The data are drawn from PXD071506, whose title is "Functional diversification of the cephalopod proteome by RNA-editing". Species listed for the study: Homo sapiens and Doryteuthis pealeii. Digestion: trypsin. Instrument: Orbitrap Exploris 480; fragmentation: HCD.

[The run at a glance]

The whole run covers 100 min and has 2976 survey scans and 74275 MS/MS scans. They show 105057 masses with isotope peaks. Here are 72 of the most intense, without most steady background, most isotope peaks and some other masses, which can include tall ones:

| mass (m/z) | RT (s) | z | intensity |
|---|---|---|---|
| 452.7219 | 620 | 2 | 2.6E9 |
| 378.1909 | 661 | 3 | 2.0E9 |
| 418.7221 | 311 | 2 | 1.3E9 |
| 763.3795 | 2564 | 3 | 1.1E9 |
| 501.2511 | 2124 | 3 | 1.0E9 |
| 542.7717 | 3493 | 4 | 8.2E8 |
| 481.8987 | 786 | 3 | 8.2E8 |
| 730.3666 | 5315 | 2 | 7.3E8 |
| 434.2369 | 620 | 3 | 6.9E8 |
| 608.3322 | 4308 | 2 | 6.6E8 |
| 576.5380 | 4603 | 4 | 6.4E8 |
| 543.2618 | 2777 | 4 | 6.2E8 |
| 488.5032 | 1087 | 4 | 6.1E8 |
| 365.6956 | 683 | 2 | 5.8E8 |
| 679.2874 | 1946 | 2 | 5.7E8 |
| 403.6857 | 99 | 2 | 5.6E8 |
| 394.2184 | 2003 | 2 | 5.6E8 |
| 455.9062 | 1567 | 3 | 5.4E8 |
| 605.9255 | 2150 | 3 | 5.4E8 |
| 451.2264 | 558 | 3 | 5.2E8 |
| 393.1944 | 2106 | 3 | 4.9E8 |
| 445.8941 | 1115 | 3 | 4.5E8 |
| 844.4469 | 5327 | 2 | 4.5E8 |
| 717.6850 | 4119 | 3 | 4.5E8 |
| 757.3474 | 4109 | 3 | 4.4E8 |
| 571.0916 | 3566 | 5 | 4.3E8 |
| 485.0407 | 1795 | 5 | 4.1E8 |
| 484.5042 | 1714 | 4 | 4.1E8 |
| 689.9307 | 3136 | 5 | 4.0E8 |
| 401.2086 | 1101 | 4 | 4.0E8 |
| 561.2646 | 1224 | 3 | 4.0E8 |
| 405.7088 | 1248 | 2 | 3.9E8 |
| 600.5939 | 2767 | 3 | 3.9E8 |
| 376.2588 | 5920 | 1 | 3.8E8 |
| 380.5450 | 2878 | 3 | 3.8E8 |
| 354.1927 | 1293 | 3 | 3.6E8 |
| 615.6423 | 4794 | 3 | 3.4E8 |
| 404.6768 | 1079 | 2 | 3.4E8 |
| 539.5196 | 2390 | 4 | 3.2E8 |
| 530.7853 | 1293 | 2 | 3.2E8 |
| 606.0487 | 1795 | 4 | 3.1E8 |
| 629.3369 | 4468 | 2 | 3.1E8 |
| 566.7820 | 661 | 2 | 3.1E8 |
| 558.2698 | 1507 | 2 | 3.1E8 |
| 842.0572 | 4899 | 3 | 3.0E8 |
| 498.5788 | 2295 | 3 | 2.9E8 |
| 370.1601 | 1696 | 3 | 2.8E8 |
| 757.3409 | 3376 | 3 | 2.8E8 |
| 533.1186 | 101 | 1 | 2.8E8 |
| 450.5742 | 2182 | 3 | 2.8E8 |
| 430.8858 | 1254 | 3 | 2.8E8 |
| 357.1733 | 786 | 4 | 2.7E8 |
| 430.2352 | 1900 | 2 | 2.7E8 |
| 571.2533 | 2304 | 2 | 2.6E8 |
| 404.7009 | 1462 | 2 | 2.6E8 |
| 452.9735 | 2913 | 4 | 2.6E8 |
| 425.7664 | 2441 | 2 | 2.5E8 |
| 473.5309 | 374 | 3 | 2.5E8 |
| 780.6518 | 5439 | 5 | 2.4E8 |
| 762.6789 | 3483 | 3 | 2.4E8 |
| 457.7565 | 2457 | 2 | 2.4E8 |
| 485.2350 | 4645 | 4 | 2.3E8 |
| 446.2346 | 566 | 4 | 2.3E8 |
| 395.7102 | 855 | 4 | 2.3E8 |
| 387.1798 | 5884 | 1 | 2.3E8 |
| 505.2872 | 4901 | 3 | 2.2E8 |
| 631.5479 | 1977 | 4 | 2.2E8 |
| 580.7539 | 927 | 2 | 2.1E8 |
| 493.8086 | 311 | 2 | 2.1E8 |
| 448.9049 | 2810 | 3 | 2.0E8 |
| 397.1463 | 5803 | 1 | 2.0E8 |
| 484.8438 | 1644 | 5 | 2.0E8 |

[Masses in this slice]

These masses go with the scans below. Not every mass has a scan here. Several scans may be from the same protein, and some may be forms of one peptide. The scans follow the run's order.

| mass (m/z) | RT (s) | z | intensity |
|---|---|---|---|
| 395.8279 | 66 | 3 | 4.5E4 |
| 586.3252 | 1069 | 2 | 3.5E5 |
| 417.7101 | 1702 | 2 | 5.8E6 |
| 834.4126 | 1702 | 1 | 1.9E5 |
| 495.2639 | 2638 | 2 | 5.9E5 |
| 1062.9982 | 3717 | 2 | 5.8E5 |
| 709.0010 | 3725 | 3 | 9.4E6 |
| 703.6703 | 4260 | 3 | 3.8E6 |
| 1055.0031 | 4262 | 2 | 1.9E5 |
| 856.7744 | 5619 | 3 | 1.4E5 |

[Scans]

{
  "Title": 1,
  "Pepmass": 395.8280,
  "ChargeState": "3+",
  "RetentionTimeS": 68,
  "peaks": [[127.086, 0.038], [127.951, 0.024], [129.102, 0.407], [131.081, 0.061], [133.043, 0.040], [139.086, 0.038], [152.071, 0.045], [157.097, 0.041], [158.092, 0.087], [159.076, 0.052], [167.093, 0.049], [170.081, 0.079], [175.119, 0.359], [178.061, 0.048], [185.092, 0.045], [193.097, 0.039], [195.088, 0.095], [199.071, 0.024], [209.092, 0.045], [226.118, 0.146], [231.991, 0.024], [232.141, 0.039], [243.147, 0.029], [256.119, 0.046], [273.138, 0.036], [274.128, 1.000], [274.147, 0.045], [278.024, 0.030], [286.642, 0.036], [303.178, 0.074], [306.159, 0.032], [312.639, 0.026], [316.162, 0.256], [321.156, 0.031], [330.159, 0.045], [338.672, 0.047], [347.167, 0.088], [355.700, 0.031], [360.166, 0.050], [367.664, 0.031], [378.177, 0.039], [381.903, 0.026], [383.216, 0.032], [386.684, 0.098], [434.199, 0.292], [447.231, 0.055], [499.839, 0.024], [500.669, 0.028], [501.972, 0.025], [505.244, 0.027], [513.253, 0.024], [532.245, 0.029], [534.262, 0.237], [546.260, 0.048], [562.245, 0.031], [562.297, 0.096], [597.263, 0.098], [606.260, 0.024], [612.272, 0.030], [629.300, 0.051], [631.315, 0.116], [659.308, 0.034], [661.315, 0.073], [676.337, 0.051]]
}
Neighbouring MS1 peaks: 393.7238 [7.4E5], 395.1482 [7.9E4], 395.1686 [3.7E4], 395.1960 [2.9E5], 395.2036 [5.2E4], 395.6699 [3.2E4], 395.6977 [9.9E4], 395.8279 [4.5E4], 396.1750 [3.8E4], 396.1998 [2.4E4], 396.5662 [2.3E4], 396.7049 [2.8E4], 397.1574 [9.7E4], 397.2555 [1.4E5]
Sequence: no reliable match

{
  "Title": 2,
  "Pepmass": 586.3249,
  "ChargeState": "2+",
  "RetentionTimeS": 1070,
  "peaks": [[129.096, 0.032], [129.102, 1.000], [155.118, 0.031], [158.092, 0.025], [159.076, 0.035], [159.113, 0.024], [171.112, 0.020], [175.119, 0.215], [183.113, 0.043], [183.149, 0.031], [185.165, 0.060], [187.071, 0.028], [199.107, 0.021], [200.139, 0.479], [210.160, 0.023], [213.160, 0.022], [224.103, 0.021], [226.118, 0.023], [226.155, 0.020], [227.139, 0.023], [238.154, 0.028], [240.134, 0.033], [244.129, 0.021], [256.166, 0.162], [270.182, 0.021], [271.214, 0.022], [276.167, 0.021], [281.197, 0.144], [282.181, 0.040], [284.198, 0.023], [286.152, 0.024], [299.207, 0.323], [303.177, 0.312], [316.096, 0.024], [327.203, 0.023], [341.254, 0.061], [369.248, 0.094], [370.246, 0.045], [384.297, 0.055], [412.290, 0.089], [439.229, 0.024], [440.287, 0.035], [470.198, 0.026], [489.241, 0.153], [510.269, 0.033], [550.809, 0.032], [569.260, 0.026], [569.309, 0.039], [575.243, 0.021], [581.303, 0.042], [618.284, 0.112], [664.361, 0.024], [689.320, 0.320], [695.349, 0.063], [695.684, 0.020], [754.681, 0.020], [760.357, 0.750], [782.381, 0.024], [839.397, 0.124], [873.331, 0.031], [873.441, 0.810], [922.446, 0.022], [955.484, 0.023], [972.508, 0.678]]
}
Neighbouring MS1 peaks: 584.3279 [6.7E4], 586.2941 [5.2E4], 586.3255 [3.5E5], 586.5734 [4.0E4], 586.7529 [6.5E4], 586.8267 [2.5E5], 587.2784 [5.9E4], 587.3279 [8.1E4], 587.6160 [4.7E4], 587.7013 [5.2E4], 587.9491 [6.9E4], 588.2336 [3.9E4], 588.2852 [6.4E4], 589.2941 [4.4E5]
Sequence: not identified

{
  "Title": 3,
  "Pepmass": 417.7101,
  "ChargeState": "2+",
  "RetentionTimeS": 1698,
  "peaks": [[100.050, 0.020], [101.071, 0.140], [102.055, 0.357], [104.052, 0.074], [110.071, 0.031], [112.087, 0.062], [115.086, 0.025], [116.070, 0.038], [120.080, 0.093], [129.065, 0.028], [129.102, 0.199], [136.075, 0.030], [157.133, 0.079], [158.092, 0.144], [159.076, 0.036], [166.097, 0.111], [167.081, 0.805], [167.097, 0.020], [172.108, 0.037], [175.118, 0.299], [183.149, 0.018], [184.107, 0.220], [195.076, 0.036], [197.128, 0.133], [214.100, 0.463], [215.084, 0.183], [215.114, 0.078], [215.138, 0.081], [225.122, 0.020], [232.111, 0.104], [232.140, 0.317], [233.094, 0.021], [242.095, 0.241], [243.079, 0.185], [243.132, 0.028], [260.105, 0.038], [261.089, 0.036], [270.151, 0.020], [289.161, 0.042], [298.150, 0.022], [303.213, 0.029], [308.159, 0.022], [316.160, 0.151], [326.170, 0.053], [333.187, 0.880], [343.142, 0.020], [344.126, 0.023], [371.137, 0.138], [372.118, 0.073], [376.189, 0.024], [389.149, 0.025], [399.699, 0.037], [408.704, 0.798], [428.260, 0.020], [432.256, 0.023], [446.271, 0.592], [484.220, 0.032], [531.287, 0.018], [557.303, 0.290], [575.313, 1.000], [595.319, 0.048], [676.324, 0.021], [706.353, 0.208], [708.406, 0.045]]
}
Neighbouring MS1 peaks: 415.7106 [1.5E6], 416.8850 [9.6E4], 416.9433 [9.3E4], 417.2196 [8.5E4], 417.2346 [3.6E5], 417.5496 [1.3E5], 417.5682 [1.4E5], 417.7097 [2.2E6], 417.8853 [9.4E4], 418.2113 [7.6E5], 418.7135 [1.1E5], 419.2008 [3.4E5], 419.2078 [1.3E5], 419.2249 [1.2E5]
Sequence: QMEITGR (99%)
Matched peaks:
* 101.071 = a1
* 102.055 = immonium E
* 104.052 = immonium M
* 112.087 = immonium R-NH3
* 158.092 = y1-NH3
* 159.076 = internal TG
* 175.118 = y1
* 197.128 = internal IT-H2O
* 215.114 = y2-NH3
* 215.138 = internal IT
* 225.122 = internal EI-H2O
* 232.111 = a2
* 232.140 = y2
* 233.094 = internal ME-CO
* 242.095 = b2-H2O
* 243.079 = b2-NH3
* 243.132 = internal EI
* 260.105 = b2
* 261.089 = internal ME
* 316.160 = y3-NH3
* 333.187 = y3
* 371.137 = b3-H2O
* 372.118 = b3-NH3
* 389.149 = b3
* 408.704 = precursor-H2O++
* 428.260 = y4-H2O
* 446.271 = y4
* 484.220 = b4-H2O
* 557.303 = y5-H2O
* 575.313 = y5
* 706.353 = y6

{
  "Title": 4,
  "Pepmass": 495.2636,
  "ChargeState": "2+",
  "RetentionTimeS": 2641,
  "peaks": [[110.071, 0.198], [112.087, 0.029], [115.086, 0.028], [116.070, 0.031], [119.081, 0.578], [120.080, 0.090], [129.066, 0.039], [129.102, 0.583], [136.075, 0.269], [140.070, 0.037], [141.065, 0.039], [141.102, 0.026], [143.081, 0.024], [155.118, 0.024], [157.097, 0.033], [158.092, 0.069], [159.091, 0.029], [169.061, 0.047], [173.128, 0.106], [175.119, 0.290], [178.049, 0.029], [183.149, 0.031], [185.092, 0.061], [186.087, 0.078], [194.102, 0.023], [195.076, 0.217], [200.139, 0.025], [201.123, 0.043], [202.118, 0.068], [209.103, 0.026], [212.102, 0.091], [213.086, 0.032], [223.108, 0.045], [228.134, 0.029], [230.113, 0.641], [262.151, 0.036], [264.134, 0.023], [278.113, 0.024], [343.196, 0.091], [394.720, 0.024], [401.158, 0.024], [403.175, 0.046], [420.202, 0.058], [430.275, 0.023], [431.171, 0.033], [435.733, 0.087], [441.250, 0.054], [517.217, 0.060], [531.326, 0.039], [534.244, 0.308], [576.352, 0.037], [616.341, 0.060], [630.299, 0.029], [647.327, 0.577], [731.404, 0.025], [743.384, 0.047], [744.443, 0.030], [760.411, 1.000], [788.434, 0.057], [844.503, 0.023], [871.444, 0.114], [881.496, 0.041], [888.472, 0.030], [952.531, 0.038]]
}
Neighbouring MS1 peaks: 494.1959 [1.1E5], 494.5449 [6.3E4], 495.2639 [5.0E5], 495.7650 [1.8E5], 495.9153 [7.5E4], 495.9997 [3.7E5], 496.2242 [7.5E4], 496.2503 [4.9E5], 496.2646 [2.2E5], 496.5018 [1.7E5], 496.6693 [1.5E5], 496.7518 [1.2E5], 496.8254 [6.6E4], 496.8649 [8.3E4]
Sequence: TQLLNNMR (99%)
Matched peaks:
* 112.087 = immonium R-NH3
* 158.092 = y1-NH3
* 175.119 = y1
* 200.139 = internal LN-CO
* 202.118 = a2
* 212.102 = b2-H2O
* 213.086 = b2-NH3
* 228.134 = internal LN
* 230.113 = b2
* 343.196 = b3
* 403.175 = y3-NH3
* 420.202 = y3
* 517.217 = y4-NH3
* 534.244 = y4
* 630.299 = y5-NH3
* 647.327 = y5
* 743.384 = y6-NH3
* 760.411 = y6
* 871.444 = y7-NH3
* 888.472 = y7

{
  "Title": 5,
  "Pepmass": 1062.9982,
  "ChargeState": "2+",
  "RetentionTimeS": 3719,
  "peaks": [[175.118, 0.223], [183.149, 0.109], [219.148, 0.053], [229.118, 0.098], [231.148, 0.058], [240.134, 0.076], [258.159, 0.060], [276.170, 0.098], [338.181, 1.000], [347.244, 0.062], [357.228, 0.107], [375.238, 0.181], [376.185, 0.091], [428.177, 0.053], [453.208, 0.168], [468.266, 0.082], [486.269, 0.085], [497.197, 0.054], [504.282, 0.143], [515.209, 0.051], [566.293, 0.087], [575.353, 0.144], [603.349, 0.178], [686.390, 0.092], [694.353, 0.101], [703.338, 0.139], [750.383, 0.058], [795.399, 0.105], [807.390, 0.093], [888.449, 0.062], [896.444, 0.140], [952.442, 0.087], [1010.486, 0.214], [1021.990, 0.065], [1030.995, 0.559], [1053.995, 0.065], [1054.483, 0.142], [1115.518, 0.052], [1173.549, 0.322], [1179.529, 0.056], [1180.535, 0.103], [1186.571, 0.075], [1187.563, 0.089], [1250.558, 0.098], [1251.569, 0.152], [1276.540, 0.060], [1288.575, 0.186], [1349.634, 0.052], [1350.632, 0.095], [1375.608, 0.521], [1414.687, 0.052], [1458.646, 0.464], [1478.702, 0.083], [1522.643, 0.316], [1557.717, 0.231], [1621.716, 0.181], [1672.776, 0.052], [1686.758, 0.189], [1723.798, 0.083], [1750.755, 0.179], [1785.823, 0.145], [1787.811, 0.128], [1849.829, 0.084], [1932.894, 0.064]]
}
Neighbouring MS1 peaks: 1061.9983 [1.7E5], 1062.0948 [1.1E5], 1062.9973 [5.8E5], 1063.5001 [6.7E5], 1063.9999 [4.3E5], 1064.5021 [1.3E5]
Sequence: KFVEVM(+15.99)SDYNTTQIDYR (99%)
Matched peaks:
* 175.118 = y1
* 229.118 = internal VE
* 258.159 = b2-H2O
* 276.170 = b2
* 338.181 = y2
* 347.244 = a3
* 357.228 = b3-H2O
* 375.238 = b3
* 376.185 = internal FVE
* 453.208 = y3
* 486.269 = b4-H2O
* 504.282 = b4
* 566.293 = y4
* 575.353 = a5
* 603.349 = b5
* 686.390 = b6-CH4SO
* 694.353 = y5
* 750.383 = b6
* 795.399 = y6
* 888.449 = b8-CH4SO
* 896.444 = y7
* 952.442 = b8
* 1010.486 = y8
* 1030.995 = precursor-CH4SO++
* 1053.995 = precursor-H2O++
* 1054.483 = precursor-NH3++
* 1173.549 = y9
* 1288.575 = y10
* 1375.608 = y11
* 1458.646 = y12-CH4SO
* 1522.643 = y12
* 1557.717 = y13-CH4SO
* 1621.716 = y13
* 1672.776 = b14
* 1686.758 = y14-CH4SO
* 1750.755 = y14
* 1785.823 = y15-CH4SO
* 1787.811 = b15
* 1849.829 = y15
* 1932.894 = y16-CH4SO

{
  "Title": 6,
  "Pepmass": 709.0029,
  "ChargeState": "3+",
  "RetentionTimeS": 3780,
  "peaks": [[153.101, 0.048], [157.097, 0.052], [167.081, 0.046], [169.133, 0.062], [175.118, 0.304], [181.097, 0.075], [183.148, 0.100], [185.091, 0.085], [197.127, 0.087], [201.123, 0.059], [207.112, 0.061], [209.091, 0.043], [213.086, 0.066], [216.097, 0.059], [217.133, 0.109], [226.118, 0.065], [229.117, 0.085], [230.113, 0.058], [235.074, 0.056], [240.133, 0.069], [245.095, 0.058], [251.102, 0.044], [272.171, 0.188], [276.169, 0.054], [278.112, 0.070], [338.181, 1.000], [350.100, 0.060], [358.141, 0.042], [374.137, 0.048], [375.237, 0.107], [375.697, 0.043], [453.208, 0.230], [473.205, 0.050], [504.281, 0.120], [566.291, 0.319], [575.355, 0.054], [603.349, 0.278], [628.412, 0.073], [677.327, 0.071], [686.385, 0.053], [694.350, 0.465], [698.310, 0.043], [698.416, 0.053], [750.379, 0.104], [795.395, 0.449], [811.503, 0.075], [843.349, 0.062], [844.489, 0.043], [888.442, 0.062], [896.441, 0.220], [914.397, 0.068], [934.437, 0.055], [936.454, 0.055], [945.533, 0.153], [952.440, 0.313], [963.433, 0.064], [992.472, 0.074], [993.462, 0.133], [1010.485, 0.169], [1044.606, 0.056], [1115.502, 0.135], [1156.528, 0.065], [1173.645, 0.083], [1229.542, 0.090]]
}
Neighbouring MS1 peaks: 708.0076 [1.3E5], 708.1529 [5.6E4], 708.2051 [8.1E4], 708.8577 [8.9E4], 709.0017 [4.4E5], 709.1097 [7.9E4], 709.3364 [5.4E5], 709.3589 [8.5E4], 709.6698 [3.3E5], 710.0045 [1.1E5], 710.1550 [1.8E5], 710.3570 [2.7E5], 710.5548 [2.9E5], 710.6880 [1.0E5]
The same neutral mass as scan 5, in a different charge state. The peaks in common include scan 5's y1, y2, y3, y4, y5, y6, y7 and y8.
Sequence: KFVEVM(+15.99)SDYNTTQIDYR (99%)
Matched peaks:
* 175.118 = y1
* 201.123 = internal VE-CO
* 216.097 = internal NT
* 229.117 = internal VE
* 230.113 = internal TQ
* 235.074 = internal M(+15.99)S
* 276.169 = b2
* 278.112 = internal YN
* 338.181 = y2
* 350.100 = internal M(+15.99)SD
* 375.237 = b3
* 375.697 = b6++
* 453.208 = y3
* 504.281 = b4
* 566.291 = y4
* 575.355 = a5
* 603.349 = b5
* 677.327 = y5-NH3
* 686.385 = b6-CH4SO
* 694.350 = y5
* 750.379 = b6
* 795.395 = y6
* 888.442 = b8-CH4SO
* 896.441 = y7
* 934.437 = b8-H2O
* 952.440 = b8
* 992.472 = y8-H2O
* 993.462 = y8-NH3
* 1010.485 = y8
* 1115.502 = b9
* 1156.528 = y9-NH3
* 1229.542 = b10

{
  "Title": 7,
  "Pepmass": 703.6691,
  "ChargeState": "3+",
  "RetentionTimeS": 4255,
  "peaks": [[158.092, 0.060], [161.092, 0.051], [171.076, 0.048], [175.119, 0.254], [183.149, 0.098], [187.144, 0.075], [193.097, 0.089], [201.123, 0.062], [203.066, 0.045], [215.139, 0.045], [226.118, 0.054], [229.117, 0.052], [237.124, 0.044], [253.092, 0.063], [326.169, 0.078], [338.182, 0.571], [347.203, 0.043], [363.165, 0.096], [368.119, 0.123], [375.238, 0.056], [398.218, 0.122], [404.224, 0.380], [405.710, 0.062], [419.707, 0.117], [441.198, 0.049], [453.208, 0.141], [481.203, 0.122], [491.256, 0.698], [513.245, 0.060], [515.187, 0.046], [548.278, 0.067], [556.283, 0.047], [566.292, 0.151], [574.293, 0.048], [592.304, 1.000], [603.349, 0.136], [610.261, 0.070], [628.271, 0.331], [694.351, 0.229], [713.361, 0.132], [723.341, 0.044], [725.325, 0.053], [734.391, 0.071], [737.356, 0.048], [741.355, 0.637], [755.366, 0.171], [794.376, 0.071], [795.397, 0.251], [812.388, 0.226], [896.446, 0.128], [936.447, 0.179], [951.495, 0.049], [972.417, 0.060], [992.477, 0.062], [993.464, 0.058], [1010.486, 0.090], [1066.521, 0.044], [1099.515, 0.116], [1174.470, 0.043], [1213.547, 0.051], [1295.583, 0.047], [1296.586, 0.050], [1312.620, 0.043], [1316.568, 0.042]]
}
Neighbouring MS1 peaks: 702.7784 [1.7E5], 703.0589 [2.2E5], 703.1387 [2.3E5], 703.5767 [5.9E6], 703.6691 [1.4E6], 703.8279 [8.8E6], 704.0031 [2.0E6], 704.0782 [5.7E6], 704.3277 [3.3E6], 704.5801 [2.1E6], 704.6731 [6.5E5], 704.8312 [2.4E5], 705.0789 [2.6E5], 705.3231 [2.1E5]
Relative to scan 5, the neutral mass is about 16.00 Da lighter. The peaks in common include scan 5's y1, y2, y3, y4, y5, y6, y7 and y8. Moved by the same mass: that scan's b6 to 734.391, b8 to 936.447.
Sequence: KFVEVMSDYNTTQIDYR (99%)
Matched peaks:
* 158.092 = y1-NH3
* 175.119 = y1
* 338.182 = y2
* 375.238 = b3
* 453.208 = y3
* 548.278 = y4-H2O
* 566.292 = y4
* 603.349 = b5
* 694.351 = y5
* 734.391 = b6
* 795.397 = y6
* 896.446 = y7
* 936.447 = b8
* 992.477 = y8-H2O
* 993.464 = y8-NH3
* 1010.486 = y8
* 1099.515 = b9
* 1213.547 = b10
* 1296.586 = b11-H2O

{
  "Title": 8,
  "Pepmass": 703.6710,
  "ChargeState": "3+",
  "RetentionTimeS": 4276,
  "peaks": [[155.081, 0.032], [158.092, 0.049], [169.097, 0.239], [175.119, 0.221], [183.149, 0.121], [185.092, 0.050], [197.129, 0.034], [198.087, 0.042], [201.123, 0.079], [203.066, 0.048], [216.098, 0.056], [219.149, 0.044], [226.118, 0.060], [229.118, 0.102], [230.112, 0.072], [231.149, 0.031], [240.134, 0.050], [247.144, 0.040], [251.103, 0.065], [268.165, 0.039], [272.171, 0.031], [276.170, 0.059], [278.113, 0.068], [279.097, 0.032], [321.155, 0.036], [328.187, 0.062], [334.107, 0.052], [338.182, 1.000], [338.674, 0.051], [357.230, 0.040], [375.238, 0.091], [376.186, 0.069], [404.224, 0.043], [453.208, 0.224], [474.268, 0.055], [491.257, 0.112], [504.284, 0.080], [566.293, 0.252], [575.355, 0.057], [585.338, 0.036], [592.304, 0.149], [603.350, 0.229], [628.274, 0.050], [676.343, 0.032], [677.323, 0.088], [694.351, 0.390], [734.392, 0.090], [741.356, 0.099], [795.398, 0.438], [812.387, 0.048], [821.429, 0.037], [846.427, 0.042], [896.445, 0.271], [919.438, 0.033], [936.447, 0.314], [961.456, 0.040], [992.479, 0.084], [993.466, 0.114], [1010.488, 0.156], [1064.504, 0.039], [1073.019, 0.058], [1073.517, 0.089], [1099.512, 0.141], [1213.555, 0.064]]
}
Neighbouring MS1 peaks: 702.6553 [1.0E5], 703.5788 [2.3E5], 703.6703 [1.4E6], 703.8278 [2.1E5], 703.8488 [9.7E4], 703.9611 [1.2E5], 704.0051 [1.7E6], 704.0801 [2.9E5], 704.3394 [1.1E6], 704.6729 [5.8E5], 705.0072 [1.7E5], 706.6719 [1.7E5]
Same precursor as scan 7 and at about the same time. Shared peaks include scan 7's y1, y2, y3, y4, y5, y6, y7 and y8.
Sequence: KFVEVMSDYNTTQIDYR (99%)
Matched peaks:
* 158.092 = y1-NH3
* 175.119 = y1
* 198.087 = internal NT-H2O
* 201.123 = internal VE-CO
* 203.066 = internal SD
* 216.098 = internal NT
* 219.149 = internal FV-CO
* 229.118 = internal VE
* 230.112 = internal TQ
* 247.144 = internal FV
* 251.103 = internal DY-CO
* 276.170 = b2
* 278.113 = internal YN
* 279.097 = internal DY
* 321.155 = y2-NH3
* 328.187 = internal VEV
* 334.107 = internal MSD
* 338.182 = y2
* 338.674 = y5-H2O++
* 357.230 = b3-H2O
* 375.238 = b3
* 376.186 = internal FVE
* 453.208 = y3
* 504.284 = b4
* 566.293 = y4
* 575.355 = a5
* 585.338 = b5-H2O
* 603.350 = b5
* 676.343 = y5-H2O
* 677.323 = y5-NH3
* 694.351 = y5
* 734.392 = b6
* 795.398 = y6
* 821.429 = b7
* 896.445 = y7
* 936.447 = b8
* 992.479 = y8-H2O
* 993.466 = y8-NH3
* 1010.488 = y8
* 1099.512 = b9
* 1213.555 = b10

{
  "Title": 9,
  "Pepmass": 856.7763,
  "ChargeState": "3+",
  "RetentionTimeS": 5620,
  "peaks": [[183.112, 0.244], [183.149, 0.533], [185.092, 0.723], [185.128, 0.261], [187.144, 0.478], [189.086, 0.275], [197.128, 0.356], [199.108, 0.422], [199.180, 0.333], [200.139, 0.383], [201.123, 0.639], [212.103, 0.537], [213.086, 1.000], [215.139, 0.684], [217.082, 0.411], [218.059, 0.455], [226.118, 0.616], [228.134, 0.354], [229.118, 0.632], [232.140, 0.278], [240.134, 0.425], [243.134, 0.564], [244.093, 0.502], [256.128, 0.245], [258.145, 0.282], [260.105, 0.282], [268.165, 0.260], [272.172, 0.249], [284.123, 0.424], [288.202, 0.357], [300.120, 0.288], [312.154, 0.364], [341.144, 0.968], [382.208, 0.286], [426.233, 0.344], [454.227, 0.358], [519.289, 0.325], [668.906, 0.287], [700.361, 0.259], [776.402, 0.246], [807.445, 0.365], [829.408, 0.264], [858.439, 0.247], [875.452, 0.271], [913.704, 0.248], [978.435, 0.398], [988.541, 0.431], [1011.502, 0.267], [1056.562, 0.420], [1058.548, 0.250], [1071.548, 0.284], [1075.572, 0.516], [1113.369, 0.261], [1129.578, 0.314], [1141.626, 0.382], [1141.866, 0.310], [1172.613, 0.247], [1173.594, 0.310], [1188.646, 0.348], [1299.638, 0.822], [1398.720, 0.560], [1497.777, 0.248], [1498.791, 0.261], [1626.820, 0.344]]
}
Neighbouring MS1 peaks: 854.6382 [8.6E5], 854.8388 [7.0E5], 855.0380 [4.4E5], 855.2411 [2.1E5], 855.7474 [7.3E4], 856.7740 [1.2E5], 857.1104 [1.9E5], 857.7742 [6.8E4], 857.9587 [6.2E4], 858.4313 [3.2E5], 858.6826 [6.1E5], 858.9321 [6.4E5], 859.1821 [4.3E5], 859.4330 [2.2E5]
Sequence: DPAGIFELVEVVGNGTYGQVYKGR (90%)
Matched peaks:
* 185.092 = a2
* 213.086 = b2
* 226.118 = internal PAG
* 232.140 = y2
* 256.128 = a3
* 284.123 = b3
* 341.144 = b4
* 426.233 = a5
* 454.227 = b5
* 519.289 = internal QVYK
* 807.445 = y7
* 1299.638 = y12
* 1398.720 = y13
* 1626.820 = y15

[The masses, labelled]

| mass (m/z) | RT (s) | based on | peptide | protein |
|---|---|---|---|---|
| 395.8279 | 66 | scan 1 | unknown | - |
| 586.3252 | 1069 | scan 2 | unknown | - |
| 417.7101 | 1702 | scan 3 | QMEITGR | Syntaxin (O46345) |
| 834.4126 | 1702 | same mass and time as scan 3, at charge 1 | QMEITGR | Syntaxin (O46345) |
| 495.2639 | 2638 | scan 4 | TQLLNNMR | KRT10 (or a close relative) |
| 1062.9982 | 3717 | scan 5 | KFVEVM(+15.99)SDYNTTQIDYR | Syntaxin (O46345) |
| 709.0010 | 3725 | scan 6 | KFVEVM(+15.99)SDYNTTQIDYR | Syntaxin (O46345) |
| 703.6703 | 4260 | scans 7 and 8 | KFVEVMSDYNTTQIDYR | Syntaxin (O46345) |
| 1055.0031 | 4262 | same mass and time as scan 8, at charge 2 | KFVEVMSDYNTTQIDYR | Syntaxin (O46345) |
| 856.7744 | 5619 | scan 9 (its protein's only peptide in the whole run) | DPAGIFELVEVVGNGTYGQVYKGR | MINK1 (or a close relative) (rests on one peptide) |

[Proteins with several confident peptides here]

- Scans 3, 5, 6, 7 and 8: 2 peptides of Syntaxin (O46345, Doryteuthis pealeii). These scans cover residues 129-145 and 155-161 of its 292 residues.